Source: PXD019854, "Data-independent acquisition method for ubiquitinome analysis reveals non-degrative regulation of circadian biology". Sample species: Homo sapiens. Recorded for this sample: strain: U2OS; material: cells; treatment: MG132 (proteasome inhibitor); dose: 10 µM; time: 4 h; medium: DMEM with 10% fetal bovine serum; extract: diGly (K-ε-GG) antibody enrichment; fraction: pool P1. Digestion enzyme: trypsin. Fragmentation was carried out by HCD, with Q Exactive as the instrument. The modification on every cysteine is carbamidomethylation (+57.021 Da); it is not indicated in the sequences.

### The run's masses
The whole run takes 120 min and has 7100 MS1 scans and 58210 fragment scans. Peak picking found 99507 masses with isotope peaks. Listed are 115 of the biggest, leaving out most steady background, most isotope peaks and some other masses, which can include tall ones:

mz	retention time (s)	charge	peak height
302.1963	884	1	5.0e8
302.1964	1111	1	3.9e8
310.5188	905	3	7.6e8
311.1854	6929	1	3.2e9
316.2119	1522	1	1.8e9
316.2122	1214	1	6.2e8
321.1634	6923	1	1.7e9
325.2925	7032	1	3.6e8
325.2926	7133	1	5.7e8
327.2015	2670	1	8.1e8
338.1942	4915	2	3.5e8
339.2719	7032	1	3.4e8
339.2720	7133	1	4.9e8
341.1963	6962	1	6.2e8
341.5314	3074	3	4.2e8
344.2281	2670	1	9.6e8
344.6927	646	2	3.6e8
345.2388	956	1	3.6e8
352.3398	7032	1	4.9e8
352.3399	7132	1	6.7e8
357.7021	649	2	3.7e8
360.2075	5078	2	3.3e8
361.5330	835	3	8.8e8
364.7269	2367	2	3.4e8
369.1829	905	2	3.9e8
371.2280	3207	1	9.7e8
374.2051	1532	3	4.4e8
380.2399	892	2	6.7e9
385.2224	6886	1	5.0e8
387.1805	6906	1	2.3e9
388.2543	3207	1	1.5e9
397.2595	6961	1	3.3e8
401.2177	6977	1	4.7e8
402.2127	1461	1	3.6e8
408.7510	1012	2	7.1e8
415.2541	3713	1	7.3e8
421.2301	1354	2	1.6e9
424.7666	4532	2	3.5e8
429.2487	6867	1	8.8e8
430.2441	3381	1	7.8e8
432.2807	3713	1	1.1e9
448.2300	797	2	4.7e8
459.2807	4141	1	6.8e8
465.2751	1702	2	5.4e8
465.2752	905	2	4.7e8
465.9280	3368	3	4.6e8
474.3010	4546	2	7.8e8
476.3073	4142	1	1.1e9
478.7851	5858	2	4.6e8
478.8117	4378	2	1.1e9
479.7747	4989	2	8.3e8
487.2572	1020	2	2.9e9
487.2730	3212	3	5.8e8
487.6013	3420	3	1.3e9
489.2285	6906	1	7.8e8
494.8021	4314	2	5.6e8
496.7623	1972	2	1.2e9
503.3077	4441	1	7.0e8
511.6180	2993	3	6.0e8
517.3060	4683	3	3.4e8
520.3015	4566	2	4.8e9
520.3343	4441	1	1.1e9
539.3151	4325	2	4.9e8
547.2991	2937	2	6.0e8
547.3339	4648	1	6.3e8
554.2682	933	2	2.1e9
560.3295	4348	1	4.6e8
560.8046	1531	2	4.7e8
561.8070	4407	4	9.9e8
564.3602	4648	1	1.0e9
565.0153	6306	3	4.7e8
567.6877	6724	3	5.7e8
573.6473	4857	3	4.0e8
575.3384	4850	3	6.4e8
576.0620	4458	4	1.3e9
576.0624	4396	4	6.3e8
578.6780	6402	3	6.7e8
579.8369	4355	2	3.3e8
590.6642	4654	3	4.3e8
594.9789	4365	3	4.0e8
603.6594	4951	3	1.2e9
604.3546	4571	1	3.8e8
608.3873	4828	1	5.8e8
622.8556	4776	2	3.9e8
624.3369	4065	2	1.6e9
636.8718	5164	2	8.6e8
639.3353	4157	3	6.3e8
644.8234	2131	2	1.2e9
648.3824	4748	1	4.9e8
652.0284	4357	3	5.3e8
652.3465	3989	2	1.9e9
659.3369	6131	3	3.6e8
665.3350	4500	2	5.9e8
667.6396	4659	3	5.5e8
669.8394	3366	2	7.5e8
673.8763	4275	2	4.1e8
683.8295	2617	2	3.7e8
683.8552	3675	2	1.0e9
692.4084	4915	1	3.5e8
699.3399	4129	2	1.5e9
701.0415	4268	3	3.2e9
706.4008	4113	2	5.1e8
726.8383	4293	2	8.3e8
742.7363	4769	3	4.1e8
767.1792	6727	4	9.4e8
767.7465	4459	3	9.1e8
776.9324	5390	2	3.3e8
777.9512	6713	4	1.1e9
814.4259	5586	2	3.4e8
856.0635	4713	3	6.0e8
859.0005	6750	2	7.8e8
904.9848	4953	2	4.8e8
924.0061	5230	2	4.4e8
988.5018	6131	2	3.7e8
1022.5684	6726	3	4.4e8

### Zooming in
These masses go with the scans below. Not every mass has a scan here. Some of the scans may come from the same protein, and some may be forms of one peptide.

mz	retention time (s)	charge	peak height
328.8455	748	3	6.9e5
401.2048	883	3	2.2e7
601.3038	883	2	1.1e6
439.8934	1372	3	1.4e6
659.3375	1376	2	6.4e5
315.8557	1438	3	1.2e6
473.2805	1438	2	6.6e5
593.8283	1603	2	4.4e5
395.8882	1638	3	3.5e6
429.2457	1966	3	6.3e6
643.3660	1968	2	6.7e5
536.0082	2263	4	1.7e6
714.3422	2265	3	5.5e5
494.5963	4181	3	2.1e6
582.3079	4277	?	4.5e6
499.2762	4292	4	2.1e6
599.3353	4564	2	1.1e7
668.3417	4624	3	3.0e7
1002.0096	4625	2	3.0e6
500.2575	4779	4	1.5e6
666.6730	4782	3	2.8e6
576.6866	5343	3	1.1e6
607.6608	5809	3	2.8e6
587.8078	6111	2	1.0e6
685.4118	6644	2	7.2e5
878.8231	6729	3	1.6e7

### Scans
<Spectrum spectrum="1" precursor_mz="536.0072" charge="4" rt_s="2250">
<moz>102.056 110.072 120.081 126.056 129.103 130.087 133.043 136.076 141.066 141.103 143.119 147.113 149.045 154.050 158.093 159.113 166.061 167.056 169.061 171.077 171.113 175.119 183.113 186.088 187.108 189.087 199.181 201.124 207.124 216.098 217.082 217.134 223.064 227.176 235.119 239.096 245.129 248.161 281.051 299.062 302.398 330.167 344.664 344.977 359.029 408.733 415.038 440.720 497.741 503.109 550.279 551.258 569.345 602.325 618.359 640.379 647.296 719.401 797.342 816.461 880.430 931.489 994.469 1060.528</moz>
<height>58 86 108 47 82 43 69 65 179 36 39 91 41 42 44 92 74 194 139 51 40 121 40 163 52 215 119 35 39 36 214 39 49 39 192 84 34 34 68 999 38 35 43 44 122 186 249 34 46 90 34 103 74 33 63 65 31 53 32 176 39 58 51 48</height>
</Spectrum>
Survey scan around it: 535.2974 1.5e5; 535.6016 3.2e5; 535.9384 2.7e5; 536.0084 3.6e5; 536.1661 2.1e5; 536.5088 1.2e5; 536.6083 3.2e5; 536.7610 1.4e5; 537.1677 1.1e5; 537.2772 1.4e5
Call: ANPHPFACSVEDPTK[GG]QTK - 0.90
Peak annotations: 408.73 [y6 2+]; 816.46 [y6]; 186.09 [b2]; 169.06 [b2-NH3]; 120.08 [imm(F)]; 147.11 [y1]; 110.07 [imm(H)]; 129.10 [y1-H2O]; 133.04 [imm(C(cam))]; 618.36 [y4]; 102.06 [imm(E)]; 931.49 [y7]; 719.40 [y5]; 1060.53 [y8]; 158.09 [a2]; 130.09 [y1-NH3]; 248.16 [y2]; 550.28 [internal PHPFA]; 647.30 [b6-NH3]

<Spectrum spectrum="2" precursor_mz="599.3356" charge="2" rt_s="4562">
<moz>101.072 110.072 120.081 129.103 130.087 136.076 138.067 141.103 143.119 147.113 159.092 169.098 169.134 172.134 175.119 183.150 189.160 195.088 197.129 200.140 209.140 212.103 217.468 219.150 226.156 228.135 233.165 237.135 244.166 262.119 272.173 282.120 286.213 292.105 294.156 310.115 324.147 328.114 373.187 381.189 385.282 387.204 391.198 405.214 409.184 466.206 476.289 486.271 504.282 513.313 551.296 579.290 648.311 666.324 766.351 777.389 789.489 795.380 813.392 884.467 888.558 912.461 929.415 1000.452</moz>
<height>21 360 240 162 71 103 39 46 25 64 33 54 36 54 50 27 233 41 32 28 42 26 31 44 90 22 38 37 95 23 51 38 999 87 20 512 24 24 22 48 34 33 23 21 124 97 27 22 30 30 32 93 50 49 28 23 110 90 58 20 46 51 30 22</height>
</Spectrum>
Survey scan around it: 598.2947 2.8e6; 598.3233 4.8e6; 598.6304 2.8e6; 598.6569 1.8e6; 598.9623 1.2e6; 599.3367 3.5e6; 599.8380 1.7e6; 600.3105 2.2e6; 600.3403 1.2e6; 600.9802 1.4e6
Call: no reliable match

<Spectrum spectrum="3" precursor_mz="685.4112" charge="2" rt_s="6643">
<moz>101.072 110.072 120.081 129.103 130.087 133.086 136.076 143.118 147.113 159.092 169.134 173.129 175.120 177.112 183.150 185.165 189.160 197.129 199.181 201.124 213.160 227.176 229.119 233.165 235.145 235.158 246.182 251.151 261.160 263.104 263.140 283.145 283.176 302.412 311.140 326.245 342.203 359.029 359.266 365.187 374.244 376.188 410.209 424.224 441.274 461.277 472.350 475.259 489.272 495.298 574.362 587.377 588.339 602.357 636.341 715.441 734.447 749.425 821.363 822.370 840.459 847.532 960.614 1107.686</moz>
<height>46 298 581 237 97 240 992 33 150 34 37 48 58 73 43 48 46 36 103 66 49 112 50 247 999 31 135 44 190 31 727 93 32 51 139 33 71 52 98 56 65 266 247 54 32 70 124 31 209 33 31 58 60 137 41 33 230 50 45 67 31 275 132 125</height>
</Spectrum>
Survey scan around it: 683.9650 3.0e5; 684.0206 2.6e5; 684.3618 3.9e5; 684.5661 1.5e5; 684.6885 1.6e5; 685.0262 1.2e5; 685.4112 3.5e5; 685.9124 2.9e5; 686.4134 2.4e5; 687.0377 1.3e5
Call: VYFLIFDLLVK - 0.99
Peak annotations: 235.15 [a2]; 136.08 [imm(Y)]; 263.14 [b2]; 120.08 [imm(F)]; 847.53 [y7]; 376.19 [internal IFD]; 233.17 [internal FL-CO]; 410.21 [b3]; 129.10 [y1-H2O]; 734.45 [y6]; 489.27 [internal LIFD]; 261.16 [internal FL]; 147.11 [y1]; 311.14 [internal YF]; 246.18 [y2]; 960.61 [y8]; 1107.69 [y9]; 472.35 [y4]; 227.18 [internal LI]; 199.18 [internal LI-CO]; 359.27 [y3]; 130.09 [y1-NH3]; 283.15 [internal YF-CO]; 342.20 [internal DLL]; 201.12 [internal DL-CO]; 374.24 [internal FLI]; 587.38 [y5]; 424.22 [internal YFL]; 229.12 [internal DL]; 213.16 [internal LV]; 185.17 [internal LV-CO]; 326.25 [internal LLV]; 441.27 [internal DLLV]; 263.10 [internal FD]

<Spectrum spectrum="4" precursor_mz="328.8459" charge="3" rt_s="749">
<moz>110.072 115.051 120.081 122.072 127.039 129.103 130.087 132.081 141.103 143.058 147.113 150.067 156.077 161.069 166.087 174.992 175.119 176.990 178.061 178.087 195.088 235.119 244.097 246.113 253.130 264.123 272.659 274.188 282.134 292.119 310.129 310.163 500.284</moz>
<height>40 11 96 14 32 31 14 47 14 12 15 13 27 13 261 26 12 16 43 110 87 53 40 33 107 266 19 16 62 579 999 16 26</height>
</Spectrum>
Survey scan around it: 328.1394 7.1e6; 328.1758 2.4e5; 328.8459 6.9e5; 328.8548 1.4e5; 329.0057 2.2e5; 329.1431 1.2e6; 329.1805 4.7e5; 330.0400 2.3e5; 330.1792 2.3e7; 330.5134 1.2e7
Call: NQK[GG]PEVR - 0.90
Peak annotations: 500.28 [y4]; 274.19 [y2]; 175.12 [y1]

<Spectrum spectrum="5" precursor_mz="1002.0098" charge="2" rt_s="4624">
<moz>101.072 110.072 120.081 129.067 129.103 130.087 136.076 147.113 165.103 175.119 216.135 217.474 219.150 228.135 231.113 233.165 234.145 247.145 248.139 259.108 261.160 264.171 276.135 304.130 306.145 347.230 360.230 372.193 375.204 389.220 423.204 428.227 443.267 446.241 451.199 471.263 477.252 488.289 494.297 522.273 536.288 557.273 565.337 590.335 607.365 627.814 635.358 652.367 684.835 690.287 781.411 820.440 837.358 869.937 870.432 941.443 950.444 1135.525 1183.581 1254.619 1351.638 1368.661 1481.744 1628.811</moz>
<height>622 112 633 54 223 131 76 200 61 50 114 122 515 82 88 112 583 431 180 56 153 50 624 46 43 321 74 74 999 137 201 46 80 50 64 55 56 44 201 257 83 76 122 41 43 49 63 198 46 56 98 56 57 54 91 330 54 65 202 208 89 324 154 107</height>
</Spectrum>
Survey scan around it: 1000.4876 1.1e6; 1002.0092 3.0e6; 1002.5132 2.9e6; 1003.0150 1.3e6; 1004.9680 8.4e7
Call: VFQFLNAK[GG]CESAFLSK - 0.99
Peak annotations: 375.20 [b3]; 120.08 [imm(F)]; 276.14 [internal FQ]; 101.07 [imm(Q)]; 234.15 [y2]; 219.15 [a2]; 247.15 [b2]; 941.44 [y8]; 1368.66 [y11]; 347.23 [y3]; 522.27 [b4]; 129.10 [y1-H2O]; 1254.62 [y10]; 1183.58 [y9]; 494.30 [y4]; 423.20 [internal FQF]; 147.11 [y1]; 652.37 [y6]; 248.14 [internal FQ-CO]; 1481.74 [y12]; 261.16 [internal FL]; 389.22 [internal QFL]; 130.09 [y1-NH3]; 565.34 [y5]; 216.14 [y2-H2O]; 233.17 [internal FL-CO]; 1628.81 [y13]; 781.41 [y7]; 870.43 [y14-NH3 2+]; 1351.64 [b10]; 536.29 [internal FQFL]; 228.14 [internal LN]; 635.36 [b5]; 820.44 [b7]; 869.94 [y14-H2O 2+]; 446.24 [internal FLNA]; 627.81 [y10 2+]; 428.23 [internal NAK[GG]]; 684.84 [y11 2+]; 607.37 [a5]; 306.15 [internal SAF]

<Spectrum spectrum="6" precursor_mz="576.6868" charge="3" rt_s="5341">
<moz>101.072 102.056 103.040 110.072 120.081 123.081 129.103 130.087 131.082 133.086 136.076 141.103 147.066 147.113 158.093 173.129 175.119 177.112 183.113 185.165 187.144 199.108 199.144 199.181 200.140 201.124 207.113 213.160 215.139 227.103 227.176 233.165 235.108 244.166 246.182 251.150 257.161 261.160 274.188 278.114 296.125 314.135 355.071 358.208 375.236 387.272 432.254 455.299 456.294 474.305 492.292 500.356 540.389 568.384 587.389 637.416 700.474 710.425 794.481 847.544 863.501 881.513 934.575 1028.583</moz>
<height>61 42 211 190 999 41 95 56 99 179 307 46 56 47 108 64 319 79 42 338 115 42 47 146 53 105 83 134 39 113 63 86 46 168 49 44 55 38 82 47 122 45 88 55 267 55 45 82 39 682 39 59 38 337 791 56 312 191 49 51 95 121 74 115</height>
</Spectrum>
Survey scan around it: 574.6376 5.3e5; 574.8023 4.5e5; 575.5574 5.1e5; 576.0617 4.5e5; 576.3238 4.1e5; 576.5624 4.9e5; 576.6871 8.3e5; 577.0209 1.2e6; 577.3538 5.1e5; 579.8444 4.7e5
Call: K[GG]VLLPESFLIVTVR - 0.99
Peak annotations: 120.08 [imm(F)]; 587.39 [y5]; 474.31 [y4]; 185.17 [internal VL-CO]; 568.38 [b4]; 175.12 [y1]; 700.47 [y6]; 375.24 [y3]; 199.18 [internal LL-CO]; 213.16 [internal VL]; 296.13 [internal PES-H2O]; 881.51 [b7]; 1028.58 [b8]; 227.10 [internal PE]; 158.09 [y1-NH3]; 201.12 [internal VT]; 863.50 [b7-H2O]; 233.17 [internal FL-CO]; 207.11 [internal SF-CO]; 455.30 [b3]; 274.19 [y2]; 934.58 [y8]; 173.13 [internal VT-CO]; 227.18 [internal LL]; 358.21 [y3-NH3]; 257.16 [y2-NH3]; 847.54 [y7]; 794.48 [b6]; 235.11 [internal SF]; 432.25 [b7-H2O 2+]; 314.14 [internal PES]; 102.06 [imm(E)]; 183.11 [internal VT-H2O]; 199.11 [internal PE-CO]; 456.29 [y4-H2O]; 261.16 [internal FL]; 540.39 [a4]

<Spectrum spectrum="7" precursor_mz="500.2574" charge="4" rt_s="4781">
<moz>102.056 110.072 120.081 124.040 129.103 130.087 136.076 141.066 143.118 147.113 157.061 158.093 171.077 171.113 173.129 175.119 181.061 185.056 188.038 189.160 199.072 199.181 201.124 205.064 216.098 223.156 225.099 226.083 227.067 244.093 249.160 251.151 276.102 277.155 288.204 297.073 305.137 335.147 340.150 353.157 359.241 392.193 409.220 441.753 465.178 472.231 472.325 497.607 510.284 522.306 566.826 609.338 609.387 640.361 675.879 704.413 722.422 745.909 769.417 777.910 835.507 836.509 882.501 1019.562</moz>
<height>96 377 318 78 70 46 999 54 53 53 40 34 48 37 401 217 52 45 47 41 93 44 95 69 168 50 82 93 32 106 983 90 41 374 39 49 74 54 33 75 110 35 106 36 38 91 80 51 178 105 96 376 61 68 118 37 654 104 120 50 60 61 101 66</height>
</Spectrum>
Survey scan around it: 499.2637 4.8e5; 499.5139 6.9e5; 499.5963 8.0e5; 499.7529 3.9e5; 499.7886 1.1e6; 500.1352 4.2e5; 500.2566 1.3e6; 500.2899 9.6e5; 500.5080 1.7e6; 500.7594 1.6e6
Call: NESLGM[Oxidation]AFLHLCHLALR - 0.99
Peak annotations: 110.07 [imm(H)]; 120.08 [imm(F)]; 175.12 [y1]; 510.28 [y8 2+]; 216.10 [a2]; 769.42 [y6]; 675.88 [y11 2+]; 359.24 [y3]; 244.09 [b2]; 745.91 [y13-CH4SO 2+]; 882.50 [y7]; 566.83 [y9 2+]; 102.06 [imm(E)]; 226.08 [b2-H2O]; 472.33 [y4]; 640.36 [y10 2+]; 1019.56 [y8]; 609.39 [y5]; 777.91 [y13 2+]; 276.10 [internal GM[Oxidation]A]; 288.20 [y2]; 441.75 [y7 2+]; 158.09 [y1-NH3]; 227.07 [b2-NH3]

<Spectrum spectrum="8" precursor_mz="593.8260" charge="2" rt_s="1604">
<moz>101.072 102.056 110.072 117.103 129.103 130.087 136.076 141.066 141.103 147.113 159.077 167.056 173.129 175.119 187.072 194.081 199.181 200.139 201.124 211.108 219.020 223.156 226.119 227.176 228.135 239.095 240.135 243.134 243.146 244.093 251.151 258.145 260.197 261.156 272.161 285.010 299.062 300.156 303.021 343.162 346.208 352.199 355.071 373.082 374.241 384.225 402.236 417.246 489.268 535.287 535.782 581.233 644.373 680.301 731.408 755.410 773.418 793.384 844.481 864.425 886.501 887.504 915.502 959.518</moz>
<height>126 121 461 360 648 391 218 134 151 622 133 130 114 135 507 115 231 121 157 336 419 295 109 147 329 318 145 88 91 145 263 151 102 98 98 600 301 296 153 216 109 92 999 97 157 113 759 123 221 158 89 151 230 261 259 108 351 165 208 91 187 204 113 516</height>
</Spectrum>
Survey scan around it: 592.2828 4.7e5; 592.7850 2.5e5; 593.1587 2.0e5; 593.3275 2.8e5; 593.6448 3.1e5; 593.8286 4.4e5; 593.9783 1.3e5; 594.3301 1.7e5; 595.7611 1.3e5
Call: GEIIEK[GG]PSAK via the M+1 peak - 0.90
Peak annotations: 402.24 [y4]; 129.10 [y1-H2O]; 147.11 [y1]; 187.07 [b2]; 130.09 [y1-NH3]; 773.42 [y6]; 300.16 [b3]; 644.37 [y5]; 887.50 [y7 isotope]; 886.50 [y7]; 201.12 [y2-NH3]; 159.08 [a2]; 200.14 [y2-H2O]; 102.06 [imm(E)]; 384.23 [y4-H2O]; 755.41 [y6-H2O]; 272.16 [a3]

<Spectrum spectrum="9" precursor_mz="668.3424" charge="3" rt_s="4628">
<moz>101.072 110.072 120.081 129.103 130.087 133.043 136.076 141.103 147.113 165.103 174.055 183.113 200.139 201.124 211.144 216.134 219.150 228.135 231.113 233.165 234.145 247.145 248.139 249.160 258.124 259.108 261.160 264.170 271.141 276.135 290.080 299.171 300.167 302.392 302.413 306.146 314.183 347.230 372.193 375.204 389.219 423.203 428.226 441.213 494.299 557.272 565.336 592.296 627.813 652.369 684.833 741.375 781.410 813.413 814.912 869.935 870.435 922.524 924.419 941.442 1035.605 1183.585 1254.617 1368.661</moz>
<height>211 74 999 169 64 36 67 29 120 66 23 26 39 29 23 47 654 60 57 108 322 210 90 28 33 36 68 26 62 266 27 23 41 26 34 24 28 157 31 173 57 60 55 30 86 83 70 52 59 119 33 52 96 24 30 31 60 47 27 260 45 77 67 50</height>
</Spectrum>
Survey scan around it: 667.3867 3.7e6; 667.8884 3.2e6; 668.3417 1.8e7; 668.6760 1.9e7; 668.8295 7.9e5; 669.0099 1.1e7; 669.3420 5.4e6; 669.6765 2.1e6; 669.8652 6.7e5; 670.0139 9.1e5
Same neutral mass as scan 5, at another charge and at about the same time. The peaks in common include that scan's y6, y7, y8, y9, y10, y10 2+, y11 and y11 2+.
Call: VFQFLNAK[GG]CESAFLSK - 0.99
Peak annotations: 120.08 [imm(F)]; 219.15 [a2]; 234.15 [y2]; 276.14 [internal FQ]; 941.44 [y8]; 101.07 [imm(Q)]; 247.15 [b2]; 375.20 [b3]; 129.10 [y1-H2O]; 347.23 [y3]; 147.11 [y1]; 652.37 [y6]; 233.17 [internal FL-CO]; 781.41 [y7]; 248.14 [internal FQ-CO]; 494.30 [y4]; 1183.59 [y9]; 565.34 [y5]; 261.16 [internal FL]; 1254.62 [y10]; 130.09 [y1-NH3]; 423.20 [internal FQF]; 870.44 [y14-NH3 2+]; 228.14 [internal LN]; 627.81 [y10 2+]; 389.22 [internal QFL]; 428.23 [internal NAK[GG]]; 592.30 [y9 2+]; 741.38 [y12 2+]; 1368.66 [y11]; 216.13 [y2-H2O]; 200.14 [internal LN-CO]; 133.04 [imm(C(cam))]; 684.83 [y11 2+]; 869.94 [y14-H2O 2+]; 814.91 [y13 2+]; 201.12 [internal LS]; 314.18 [internal AK[GG]]; 924.42 [y8-NH3]; 290.08 [internal CE]; 183.11 [internal LS-H2O]; 306.15 [internal SAF]; 299.17 [internal LNA]

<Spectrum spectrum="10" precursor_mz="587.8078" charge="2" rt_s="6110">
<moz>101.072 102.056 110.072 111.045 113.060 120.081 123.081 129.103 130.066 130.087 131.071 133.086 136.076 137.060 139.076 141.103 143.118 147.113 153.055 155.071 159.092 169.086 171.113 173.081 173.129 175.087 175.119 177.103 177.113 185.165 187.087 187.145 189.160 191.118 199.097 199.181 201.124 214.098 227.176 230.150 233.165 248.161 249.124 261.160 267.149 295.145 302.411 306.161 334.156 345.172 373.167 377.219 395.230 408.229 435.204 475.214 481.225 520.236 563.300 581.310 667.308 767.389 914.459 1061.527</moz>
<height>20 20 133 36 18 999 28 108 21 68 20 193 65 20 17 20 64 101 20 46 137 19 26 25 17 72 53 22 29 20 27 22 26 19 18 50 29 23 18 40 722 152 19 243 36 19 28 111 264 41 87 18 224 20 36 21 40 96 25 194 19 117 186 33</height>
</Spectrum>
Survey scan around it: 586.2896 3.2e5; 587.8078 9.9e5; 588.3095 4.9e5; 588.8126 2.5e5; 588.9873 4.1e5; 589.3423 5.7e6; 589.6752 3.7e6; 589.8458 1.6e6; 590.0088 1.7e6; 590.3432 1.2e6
Call: LFFWWFTK - 0.99
Peak annotations: 120.08 [imm(F)]; 233.17 [a2]; 334.16 [internal FW]; 261.16 [b2]; 395.23 [y3]; 581.31 [y4]; 914.46 [y6]; 248.16 [y2]; 159.09 [imm(W)]; 767.39 [y5]; 306.16 [internal FW-CO]; 129.10 [y1-H2O]; 147.11 [y1]; 520.24 [internal FWW]; 373.17 [internal WW]; 130.09 [y1-NH3]; 345.17 [internal WW-CO]; 230.15 [y2-H2O]; 481.23 [internal FFW]; 267.15 [internal FF-CO]; 435.20 [internal WFT]; 1061.53 [y7]; 563.30 [y4-H2O]; 408.23 [b3]; 249.12 [internal FT]; 295.15 [internal FF]; 667.31 [internal FFWW]; 377.22 [y3-H2O]

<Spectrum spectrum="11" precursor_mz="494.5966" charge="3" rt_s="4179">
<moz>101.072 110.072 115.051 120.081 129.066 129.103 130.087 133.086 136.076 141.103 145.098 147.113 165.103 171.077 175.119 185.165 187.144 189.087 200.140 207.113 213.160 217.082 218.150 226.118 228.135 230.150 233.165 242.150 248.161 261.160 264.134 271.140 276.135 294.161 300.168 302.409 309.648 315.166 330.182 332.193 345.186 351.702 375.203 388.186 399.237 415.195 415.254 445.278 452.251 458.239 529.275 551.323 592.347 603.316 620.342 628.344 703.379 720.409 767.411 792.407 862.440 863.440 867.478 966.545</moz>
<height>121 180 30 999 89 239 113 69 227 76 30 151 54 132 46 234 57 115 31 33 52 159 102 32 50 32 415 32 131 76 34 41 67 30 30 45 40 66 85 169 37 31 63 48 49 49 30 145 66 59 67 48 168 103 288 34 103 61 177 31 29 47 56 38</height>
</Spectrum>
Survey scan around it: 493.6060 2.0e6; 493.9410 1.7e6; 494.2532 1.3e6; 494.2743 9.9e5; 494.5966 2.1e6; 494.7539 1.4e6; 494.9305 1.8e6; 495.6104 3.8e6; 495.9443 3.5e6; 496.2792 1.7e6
Call: TDGK[GG]VFQFLNAK - 0.99
Peak annotations: 120.08 [imm(F)]; 129.10 [y1-H2O]; 332.19 [y3]; 592.35 [y5]; 217.08 [b2]; 147.11 [y1]; 445.28 [y4]; 101.07 [imm(Q)]; 189.09 [a2]; 130.09 [y1-NH3]; 703.38 [y6-NH3]; 218.15 [y2]; 315.17 [y3-NH3]; 375.20 [internal VFQ]; 720.41 [y6]; 867.48 [y7]; 415.20 [internal DGK[GG]]; 399.24 [internal GK[GG]V]; 966.55 [y8]; 200.14 [y2-H2O]
Probably mixed in: VIQYLAYVASSHK, 3+, precursor 493.61. Ions: 213.16 [b2]; 458.24 [y4]; 529.28 [y5]; 628.34 [y6]; 862.44 [y8]

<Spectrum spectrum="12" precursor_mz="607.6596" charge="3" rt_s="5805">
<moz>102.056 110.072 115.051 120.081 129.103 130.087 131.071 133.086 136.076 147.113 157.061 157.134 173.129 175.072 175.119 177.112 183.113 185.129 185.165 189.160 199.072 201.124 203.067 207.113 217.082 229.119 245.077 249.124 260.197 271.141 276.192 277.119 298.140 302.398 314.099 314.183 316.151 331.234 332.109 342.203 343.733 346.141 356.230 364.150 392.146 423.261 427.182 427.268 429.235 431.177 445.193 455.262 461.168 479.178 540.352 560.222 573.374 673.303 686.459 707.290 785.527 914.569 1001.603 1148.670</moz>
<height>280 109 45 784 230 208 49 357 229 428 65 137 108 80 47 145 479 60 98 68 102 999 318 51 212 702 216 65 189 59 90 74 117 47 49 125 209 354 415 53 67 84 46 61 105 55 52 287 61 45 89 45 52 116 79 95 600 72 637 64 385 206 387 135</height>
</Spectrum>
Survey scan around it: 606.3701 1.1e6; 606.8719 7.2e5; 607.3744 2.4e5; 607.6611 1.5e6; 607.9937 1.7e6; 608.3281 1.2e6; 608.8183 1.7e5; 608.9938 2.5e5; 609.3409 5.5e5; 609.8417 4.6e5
Call: LDISDEFSEVIK[GG]ALK - 0.99
Peak annotations: 201.12 [a2]; 120.08 [imm(F)]; 229.12 [b2]; 686.46 [y5]; 573.37 [y4]; 147.11 [y1]; 332.11 [internal SDE]; 1001.60 [y8]; 785.53 [y6]; 331.23 [y3]; 203.07 [internal SD]; 427.27 [internal IK[GG]A]; 102.06 [imm(E)]; 129.10 [y1-H2O]; 245.08 [internal DE]; 217.08 [internal SE]; 316.15 [internal DIS]; 130.09 [y1-NH3]; 914.57 [y7]; 260.20 [y2]; 157.13 [internal AL-CO]; 1148.67 [y9]; 314.18 [internal K[GG]A]; 298.14 [internal DIS-H2O]; 479.18 [internal SDEF]; 392.15 [internal DEF]; 199.07 [internal SE-H2O]; 445.19 [internal ISDE]; 346.14 [internal EFS-H2O]; 175.07 [internal SD-CO]; 540.35 [internal IK[GG]AL]; 277.12 [internal EF]; 673.30 [b6]; 343.73 [y5 2+]; 249.12 [internal EF-CO]; 429.24 [b4]; 364.15 [internal EFS]; 185.13 [internal AL]; 342.20 [b3]; 314.10 [internal SDE-H2O]; 356.23 [internal IK[GG]]; 431.18 [internal DISD]

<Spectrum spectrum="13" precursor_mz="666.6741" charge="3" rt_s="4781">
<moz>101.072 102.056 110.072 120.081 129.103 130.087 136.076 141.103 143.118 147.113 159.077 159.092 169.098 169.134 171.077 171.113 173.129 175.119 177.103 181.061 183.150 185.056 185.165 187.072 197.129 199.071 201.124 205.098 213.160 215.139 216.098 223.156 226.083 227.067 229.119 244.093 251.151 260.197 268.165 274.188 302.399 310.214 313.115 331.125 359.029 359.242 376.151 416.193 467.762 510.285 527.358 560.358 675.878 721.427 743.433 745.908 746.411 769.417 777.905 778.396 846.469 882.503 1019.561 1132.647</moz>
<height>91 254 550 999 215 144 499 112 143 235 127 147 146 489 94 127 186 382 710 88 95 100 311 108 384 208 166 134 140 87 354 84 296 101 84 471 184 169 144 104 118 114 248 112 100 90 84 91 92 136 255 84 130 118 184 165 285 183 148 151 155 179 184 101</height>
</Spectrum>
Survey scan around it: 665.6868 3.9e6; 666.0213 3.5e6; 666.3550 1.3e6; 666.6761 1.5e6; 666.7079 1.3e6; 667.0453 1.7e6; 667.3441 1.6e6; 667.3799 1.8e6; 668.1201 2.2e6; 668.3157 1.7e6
The same neutral mass as scan 7, at another charge and at about the same time. The peaks in common include that scan's y1, y3, y6, y7, y8, y8 2+, y11 2+ and y13 2+.
Call: NESLGM[Oxidation]AFLHLCHLALR - 0.99
Peak annotations: 120.08 [imm(F)]; 110.07 [imm(H)]; 244.09 [b2]; 175.12 [y1]; 216.10 [a2]; 226.08 [b2-H2O]; 746.41 [y13-CH4SO 2+ isotope]; 102.06 [imm(E)]; 313.12 [b3-H2O]; 1019.56 [y8]; 769.42 [y6]; 882.50 [y7]; 745.91 [y13-CH4SO 2+]; 777.91 [y13 2+]; 510.29 [y8 2+]; 675.88 [y11 2+]; 331.13 [b3]; 227.07 [b2-NH3]; 1132.65 [y9]; 359.24 [y3]

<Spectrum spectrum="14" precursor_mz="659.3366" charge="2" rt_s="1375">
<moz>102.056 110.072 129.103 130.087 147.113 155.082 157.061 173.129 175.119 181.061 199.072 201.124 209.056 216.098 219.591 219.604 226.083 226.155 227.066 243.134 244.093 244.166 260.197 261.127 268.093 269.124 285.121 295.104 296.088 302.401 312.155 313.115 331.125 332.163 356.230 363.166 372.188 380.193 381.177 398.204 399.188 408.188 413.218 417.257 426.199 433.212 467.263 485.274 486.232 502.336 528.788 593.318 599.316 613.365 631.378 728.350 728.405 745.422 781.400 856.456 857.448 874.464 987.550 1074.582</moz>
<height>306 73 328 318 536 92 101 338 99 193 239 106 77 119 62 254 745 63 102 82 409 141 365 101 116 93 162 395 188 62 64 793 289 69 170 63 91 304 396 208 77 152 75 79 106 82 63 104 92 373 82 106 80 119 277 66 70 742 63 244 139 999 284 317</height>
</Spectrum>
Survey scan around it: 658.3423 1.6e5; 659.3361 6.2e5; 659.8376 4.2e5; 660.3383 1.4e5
Call: ENSLENEK[GG]LK - 0.99
Peak annotations: 874.46 [y6]; 313.12 [b3-H2O]; 226.08 [b2-H2O]; 745.42 [y5]; 147.11 [y1]; 244.09 [b2]; 502.34 [y3]; 260.20 [y2]; 173.13 [internal SL-CO]; 129.10 [y1-H2O]; 130.09 [y1-NH3]; 1074.58 [y8]; 102.06 [a1]; 331.13 [b3]; 987.55 [y7]; 631.38 [y4]; 856.46 [y6-H2O]; 356.23 [internal K[GG]L]; 216.10 [a2]; 613.37 [y4-H2O]; 426.20 [b4-H2O]; 201.12 [internal SL]; 485.27 [y7-H2O 2+]; 227.07 [b2-NH3]; 486.23 [internal NEK[GG]]; 372.19 [internal EK[GG]]; 528.79 [y8-H2O 2+]; 243.13 [internal LE]; 599.32 [internal NEK[GG]L]

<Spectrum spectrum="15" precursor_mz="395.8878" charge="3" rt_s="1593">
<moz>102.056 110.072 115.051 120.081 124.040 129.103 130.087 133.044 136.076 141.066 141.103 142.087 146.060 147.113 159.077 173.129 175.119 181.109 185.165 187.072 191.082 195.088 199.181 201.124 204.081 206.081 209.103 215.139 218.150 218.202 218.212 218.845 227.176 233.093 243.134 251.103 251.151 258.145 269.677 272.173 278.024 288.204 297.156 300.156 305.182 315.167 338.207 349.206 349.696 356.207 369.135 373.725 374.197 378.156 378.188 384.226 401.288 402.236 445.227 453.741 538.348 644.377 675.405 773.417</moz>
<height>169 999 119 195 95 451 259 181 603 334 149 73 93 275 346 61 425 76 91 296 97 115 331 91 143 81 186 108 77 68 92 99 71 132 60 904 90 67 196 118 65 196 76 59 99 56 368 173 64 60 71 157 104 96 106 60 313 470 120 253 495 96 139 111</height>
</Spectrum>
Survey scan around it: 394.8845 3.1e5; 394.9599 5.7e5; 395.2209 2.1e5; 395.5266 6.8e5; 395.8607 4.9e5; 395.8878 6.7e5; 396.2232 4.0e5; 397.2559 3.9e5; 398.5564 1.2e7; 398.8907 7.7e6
Call: GEIIEK[GG]PSAK - 0.99
Peak annotations: 402.24 [y4]; 129.10 [y1-H2O]; 159.08 [a2]; 187.07 [b2]; 147.11 [y1]; 130.09 [y1-NH3]; 102.06 [imm(E)]; 773.42 [y6]; 305.18 [y3]; 644.38 [y5]; 201.12 [y2-NH3]; 218.15 [y2]; 384.23 [y4-H2O]; 300.16 [b3]

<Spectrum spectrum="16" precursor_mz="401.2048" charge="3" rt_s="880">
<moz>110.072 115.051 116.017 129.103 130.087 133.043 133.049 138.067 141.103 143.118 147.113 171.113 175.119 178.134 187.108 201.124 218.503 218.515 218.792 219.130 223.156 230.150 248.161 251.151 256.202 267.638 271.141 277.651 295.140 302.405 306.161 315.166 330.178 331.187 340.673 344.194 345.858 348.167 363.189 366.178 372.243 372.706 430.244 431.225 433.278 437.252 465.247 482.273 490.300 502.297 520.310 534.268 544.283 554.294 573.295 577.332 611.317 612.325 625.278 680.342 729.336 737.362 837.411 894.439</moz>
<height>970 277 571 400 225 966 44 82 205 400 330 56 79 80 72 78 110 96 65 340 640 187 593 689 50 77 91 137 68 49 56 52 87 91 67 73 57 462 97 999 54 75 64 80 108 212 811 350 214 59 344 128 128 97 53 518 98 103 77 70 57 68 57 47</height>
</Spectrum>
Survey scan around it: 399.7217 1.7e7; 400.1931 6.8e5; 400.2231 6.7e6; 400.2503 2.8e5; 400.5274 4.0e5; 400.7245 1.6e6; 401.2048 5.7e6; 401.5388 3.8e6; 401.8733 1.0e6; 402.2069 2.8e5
Call: HIDVCSK[GG]TK - 0.99
Peak annotations: 366.18 [b3]; 110.07 [imm(H)]; 133.04 [imm(C(cam))]; 465.25 [b4]; 251.15 [b2]; 223.16 [a2]; 248.16 [y2]; 577.33 [y4]; 348.17 [b3-H2O]; 129.10 [y1-H2O]; 147.11 [y1]; 130.09 [y1-NH3]; 490.30 [y3]; 437.25 [a4]; 230.15 [y2-H2O]; 330.18 [internal SK[GG]]; 431.23 [internal SK[GG]T]; 625.28 [b5]; 344.19 [internal K[GG]T]; 737.36 [y5]

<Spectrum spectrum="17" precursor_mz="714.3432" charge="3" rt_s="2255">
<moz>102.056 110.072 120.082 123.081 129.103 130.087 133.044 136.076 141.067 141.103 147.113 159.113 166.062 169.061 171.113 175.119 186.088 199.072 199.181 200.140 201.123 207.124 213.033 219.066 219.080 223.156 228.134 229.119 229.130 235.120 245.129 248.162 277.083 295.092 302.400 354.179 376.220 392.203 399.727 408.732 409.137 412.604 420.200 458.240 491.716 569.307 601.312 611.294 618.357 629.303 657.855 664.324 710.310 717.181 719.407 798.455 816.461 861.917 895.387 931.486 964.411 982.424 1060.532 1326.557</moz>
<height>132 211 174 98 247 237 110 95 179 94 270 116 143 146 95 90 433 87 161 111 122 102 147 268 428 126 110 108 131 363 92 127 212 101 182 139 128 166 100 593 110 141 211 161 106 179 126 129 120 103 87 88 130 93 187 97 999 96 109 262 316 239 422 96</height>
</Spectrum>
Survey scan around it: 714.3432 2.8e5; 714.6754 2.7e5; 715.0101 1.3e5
Same neutral mass as scan 1, in a different charge state and at about the same time. The peaks in common include that scan's y1, y2, y4, y5, y6, y6 2+, y7 and y8.
Call: ANPHPFACSVEDPTK[GG]QTK - 0.99
Peak annotations: 816.46 [y6]; 408.73 [y6 2+]; 186.09 [b2]; 1060.53 [y8]; 235.12 [internal PH]; 964.41 [b9-H2O]; 147.11 [y1]; 931.49 [y7]; 129.10 [y1-H2O]; 982.42 [b9]; 130.09 [y1-NH3]; 110.07 [imm(H)]; 420.20 [b4]; 719.41 [y5]; 569.31 [internal PTK[GG]Q]; 120.08 [imm(F)]; 392.20 [a4]; 169.06 [b2-NH3]; 102.06 [imm(E)]; 710.31 [internal PHPFAC]; 376.22 [y3]; 248.16 [y2]; 201.12 [internal VE-CO]; 618.36 [y4]; 133.04 [imm(C(cam))]; 895.39 [b8]; 229.12 [internal VE]; 491.72 [b9 2+]; 207.12 [internal PH-CO]; 399.73 [y6-H2O 2+]; 798.46 [y6-H2O]; 245.13 [internal PF]; 664.32 [b6]

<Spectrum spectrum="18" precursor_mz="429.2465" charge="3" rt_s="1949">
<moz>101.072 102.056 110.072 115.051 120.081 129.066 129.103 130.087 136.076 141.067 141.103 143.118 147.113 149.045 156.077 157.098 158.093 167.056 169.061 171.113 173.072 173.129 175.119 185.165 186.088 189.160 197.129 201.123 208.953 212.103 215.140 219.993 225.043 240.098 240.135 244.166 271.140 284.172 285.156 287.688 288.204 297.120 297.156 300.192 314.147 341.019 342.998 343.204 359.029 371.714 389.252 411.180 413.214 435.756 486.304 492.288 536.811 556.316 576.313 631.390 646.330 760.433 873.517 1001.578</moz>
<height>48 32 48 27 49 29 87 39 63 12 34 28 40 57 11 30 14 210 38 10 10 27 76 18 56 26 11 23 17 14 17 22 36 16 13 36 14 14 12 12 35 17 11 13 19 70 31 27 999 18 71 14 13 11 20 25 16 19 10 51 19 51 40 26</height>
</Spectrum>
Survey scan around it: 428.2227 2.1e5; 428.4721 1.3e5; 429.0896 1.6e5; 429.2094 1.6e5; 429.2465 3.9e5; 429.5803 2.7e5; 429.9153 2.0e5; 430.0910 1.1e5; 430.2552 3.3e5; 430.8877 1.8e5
Call: VGQQLEK[GG]TLR - 0.99
Peak annotations: 129.10 [a2]; 175.12 [y1]; 389.25 [y3]; 631.39 [y4]; 760.43 [y5]; 101.07 [imm(Q)]; 873.52 [y6]; 288.20 [y2]; 102.06 [imm(E)]; 157.10 [b2]; 1001.58 [y7]; 492.29 [y7-H2O 2+]; 556.32 [b9 2+]; 371.71 [y5-H2O 2+]; 158.09 [y1-NH3]; 413.21 [b4]; 285.16 [b3]

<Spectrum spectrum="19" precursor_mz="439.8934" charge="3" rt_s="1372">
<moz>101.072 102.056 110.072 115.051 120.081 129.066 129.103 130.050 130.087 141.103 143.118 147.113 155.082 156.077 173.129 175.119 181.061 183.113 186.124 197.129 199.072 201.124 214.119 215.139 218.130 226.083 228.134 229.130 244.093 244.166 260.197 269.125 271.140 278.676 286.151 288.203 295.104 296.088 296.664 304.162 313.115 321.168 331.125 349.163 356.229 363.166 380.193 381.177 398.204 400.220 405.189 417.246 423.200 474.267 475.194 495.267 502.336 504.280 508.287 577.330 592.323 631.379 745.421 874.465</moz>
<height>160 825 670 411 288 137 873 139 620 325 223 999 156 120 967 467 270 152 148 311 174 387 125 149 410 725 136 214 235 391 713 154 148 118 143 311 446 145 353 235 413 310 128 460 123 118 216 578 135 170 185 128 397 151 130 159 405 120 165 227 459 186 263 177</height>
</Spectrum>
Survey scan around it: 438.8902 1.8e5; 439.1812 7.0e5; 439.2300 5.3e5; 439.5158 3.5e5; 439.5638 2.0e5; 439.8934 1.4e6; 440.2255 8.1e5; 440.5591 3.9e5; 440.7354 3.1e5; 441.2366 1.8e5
Same neutral mass as scan 14, in a different charge state and at about the same time. The peaks in common include that scan's b2, b3, y1, y2, y3, y4, y5 and y6.
Call: ENSLENEK[GG]LK - 0.99
Peak annotations: 147.11 [y1]; 129.10 [y1-H2O]; 102.06 [a1]; 226.08 [b2-H2O]; 260.20 [y2]; 130.09 [y1-NH3]; 313.12 [b3-H2O]; 502.34 [y3]; 745.42 [y5]; 244.09 [b2]; 631.38 [y4]; 874.47 [y6]; 331.13 [b3]

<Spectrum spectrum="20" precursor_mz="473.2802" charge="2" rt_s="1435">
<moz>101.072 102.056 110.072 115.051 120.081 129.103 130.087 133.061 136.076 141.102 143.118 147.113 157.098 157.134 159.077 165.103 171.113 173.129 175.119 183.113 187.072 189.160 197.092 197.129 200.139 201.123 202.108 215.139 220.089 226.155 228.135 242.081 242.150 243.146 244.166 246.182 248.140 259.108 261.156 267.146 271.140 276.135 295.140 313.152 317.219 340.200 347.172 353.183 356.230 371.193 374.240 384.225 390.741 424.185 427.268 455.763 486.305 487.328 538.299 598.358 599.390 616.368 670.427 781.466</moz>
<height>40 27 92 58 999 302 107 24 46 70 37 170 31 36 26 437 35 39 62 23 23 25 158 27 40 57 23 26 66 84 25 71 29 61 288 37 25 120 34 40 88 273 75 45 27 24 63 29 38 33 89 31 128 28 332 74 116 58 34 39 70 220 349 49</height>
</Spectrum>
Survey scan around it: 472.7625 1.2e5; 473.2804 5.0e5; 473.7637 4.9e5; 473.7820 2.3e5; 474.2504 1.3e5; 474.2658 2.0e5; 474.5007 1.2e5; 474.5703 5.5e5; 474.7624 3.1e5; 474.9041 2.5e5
Call: FQALK[GG]PK - 0.99
Peak annotations: 120.08 [imm(F)]; 670.43 [y5]; 427.27 [internal ALK[GG]]; 129.10 [y1-H2O]; 244.17 [y2]; 276.14 [b2]; 147.11 [y1]; 259.11 [b2-NH3]; 486.31 [y3]; 130.09 [y1-NH3]; 226.16 [y2-H2O]; 599.39 [y4]; 347.17 [b3]; 781.47 [y6-NH3]; 101.07 [imm(Q)]; 356.23 [internal LK[GG]]; 248.14 [a2]; 340.20 [internal K[GG]P]

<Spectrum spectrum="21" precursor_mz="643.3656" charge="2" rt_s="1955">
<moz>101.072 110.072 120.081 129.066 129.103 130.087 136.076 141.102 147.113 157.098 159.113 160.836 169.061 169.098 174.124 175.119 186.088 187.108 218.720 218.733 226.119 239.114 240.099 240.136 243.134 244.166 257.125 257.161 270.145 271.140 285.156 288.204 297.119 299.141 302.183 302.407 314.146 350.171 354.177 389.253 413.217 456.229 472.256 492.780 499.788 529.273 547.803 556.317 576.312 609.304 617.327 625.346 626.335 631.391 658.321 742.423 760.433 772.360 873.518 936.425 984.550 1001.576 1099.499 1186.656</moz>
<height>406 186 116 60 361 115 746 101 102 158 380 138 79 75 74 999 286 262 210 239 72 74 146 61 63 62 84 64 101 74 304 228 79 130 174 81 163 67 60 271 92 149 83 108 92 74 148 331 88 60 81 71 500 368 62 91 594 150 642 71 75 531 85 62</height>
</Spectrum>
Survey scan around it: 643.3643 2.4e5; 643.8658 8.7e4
Same neutral mass as scan 18, in a different charge state and at about the same time. The peaks in common include that scan's b4, y1, y2, y3, y4, y5, y6 and y7.
Call: VGQQLEK[GG]TLR - 0.99
Peak annotations: 175.12 [y1]; 873.52 [y6]; 760.43 [y5]; 1001.58 [y7]; 101.07 [imm(Q)]; 631.39 [y4]; 129.10 [a2]; 285.16 [b3]; 186.09 [internal GQ]; 389.25 [y3]; 288.20 [y2]; 314.15 [internal GQQ]; 157.10 [b2]; 547.80 [b9-NH3 2+]; 492.78 [y7-NH3 2+]; 413.22 [b4]; 742.42 [y5-H2O]; 257.13 [internal QQ]; 984.55 [y7-NH3]; 257.16 [a3]; 243.13 [internal LE]; 1186.66 [y9]

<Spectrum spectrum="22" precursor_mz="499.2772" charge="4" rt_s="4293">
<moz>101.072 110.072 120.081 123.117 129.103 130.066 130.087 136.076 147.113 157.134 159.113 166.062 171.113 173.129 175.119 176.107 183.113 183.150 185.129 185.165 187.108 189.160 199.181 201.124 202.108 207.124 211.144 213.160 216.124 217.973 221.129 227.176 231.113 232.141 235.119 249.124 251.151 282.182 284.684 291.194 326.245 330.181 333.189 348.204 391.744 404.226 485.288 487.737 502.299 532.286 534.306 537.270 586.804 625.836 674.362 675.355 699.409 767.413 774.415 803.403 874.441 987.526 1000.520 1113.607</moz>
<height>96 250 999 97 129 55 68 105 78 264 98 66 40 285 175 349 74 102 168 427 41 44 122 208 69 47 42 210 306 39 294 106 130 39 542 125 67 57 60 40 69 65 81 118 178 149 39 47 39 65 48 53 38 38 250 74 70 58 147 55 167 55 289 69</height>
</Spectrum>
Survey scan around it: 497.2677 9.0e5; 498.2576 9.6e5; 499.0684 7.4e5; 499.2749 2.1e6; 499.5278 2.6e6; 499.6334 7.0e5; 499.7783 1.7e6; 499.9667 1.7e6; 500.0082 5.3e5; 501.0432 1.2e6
Call: FTVISVPHLPEK[GG]QATGR - 0.99
Peak annotations: 120.08 [imm(F)]; 221.13 [a2]; 1000.52 [y8]; 110.07 [imm(H)]; 674.36 [y11 2+]; 175.12 [y1]; 404.23 [y4]; 231.11 [b2-H2O]; 249.12 [b2]; 348.20 [internal PHL]; 101.07 [imm(Q)]; 333.19 [y3]; 1113.61 [y9]; 532.29 [y5]; 330.18 [b3-H2O]; 767.41 [y13 2+]; 232.14 [y2]; 625.84 [y10 2+]

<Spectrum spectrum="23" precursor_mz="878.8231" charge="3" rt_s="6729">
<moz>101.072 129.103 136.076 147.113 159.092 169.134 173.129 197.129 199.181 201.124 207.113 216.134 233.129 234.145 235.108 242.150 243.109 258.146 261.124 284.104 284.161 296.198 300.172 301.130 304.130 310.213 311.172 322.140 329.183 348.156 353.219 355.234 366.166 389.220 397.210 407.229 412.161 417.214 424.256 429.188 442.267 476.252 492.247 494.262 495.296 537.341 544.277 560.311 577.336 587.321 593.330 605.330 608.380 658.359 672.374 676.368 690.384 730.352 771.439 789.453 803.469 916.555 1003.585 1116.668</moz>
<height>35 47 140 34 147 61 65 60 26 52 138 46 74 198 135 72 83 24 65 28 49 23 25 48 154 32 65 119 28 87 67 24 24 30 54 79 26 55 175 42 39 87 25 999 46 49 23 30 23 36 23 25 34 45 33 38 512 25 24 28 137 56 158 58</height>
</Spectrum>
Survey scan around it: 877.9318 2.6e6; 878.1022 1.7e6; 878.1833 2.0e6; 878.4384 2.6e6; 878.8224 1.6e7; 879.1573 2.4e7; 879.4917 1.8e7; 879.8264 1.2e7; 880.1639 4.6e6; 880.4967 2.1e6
Call: AYSIGLALSTLWNQLSLLPVPYSK - 0.99
Peak annotations: 494.26 [y4]; 690.38 [y6]; 234.15 [y2]; 1003.59 [y9]; 304.13 [b3-H2O]; 159.09 [imm(W)]; 136.08 [imm(Y)]; 207.11 [a2]; 803.47 [y7]; 235.11 [b2]; 322.14 [b3]; 348.16 [internal PYS]; 476.25 [y4-H2O]; 243.11 [internal NQ]; 233.13 [internal PY-CO]; 242.15 [internal QL]; 261.12 [internal PY]; 173.13 [internal SI-CO]; 311.17 [internal QLS-H2O]; 169.13 [internal PV-CO]; 197.13 [internal PV]; 1116.67 [y10]; 916.56 [y8]; 417.21 [b4-H2O]; 397.21 [y3]; 201.12 [internal SI]; 301.13 [internal WN]; 129.10 [y1-H2O]; 216.13 [y2-H2O]; 658.36 [b7-H2O]; 429.19 [internal WNQ]; 442.27 [internal QLSL]; 676.37 [b7]; 587.32 [b6-H2O]; 101.07 [imm(Q)]; 147.11 [y1]; 672.37 [y6-H2O]; 310.21 [internal LPV]; 789.45 [b8]; 329.18 [internal QLS]; 605.33 [b6]; 492.25 [b5]; 300.17 [internal LW]; 355.23 [internal IGLA]; 771.44 [b8-H2O]; 258.15 [internal SIG]; 577.34 [a6]; 544.28 [internal PVPYS]; 593.33 [y5]

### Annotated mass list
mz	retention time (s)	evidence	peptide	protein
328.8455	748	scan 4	NQK[GG]PEVR	RPL24
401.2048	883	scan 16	HIDVCSK[GG]TK	SLC12A6
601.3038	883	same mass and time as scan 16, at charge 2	HIDVCSK[GG]TK	SLC12A6
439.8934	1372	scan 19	ENSLENEK[GG]LK	GLMN
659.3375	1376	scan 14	ENSLENEK[GG]LK	GLMN
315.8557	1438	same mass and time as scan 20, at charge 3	FQALK[GG]PK	EHD1
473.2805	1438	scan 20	FQALK[GG]PK	EHD1
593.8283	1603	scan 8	GEIIEK[GG]PSAK via the M+1 peak	SLC12A6
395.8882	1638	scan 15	GEIIEK[GG]PSAK	SLC12A6
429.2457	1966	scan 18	VGQQLEK[GG]TLR	SNX33
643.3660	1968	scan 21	VGQQLEK[GG]TLR	SNX33
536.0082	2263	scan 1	ANPHPFACSVEDPTK[GG]QTK	SNX33
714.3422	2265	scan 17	ANPHPFACSVEDPTK[GG]QTK	SNX33
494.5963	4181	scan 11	TDGK[GG]VFQFLNAK	RPL24
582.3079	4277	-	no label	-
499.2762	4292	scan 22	FTVISVPHLPEK[GG]QATGR	SNX33
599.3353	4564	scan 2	no label	-
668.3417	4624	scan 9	VFQFLNAK[GG]CESAFLSK	RPL24
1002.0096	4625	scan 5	VFQFLNAK[GG]CESAFLSK	RPL24
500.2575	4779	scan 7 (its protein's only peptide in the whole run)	NESLGM[Oxidation]AFLHLCHLALR	TYK2 (rests on one peptide)
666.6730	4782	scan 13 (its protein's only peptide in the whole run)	NESLGM[Oxidation]AFLHLCHLALR	TYK2 (rests on one peptide)
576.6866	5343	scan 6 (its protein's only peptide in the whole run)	K[GG]VLLPESFLIVTVR	NLRP5 (rests on one peptide)
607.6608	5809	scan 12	LDISDEFSEVIK[GG]ALK	EHD1 (or a close relative)
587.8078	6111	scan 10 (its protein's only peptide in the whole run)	LFFWWFTK	ABCC3 (rests on one peptide)
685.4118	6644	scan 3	VYFLIFDLLVK	GLMN
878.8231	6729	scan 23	AYSIGLALSTLWNQLSLLPVPYSK	GLMN

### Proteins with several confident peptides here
- Scans 1, 17, 18, 21 and 22: 3 peptides of Sorting nexin-33 (SNX33, Q8WV41). These scans cover residues 225-242, 281-297 and 560-569 of its 574 residues.
- Scans 3, 14, 19 and 23: 3 peptides of Glomulin (GLMN, Q92990). These scans cover residues 85-95, 140-163 and 196-205 of its 594 residues.
- Scans 4, 5, 9 and 11: 3 peptides of Large ribosomal subunit protein eL24 (RPL24, P83731). These scans cover residues 24-43 and 95-101 of its 157 residues.
- Scans 8, 15 and 16: 2 peptides of Solute carrier family 12 member 6 (SLC12A6, Q9UHW9). These scans cover residues 386-394 and 455-464 of its 1150 residues.
- Scans 12 and 20: 2 peptides of EH domain-containing protein 1 (EHD1, Q9H4M9). These scans cover residues 194-208 and 371-377 of its 534 residues. 1 of the peptides could also come from a close relative.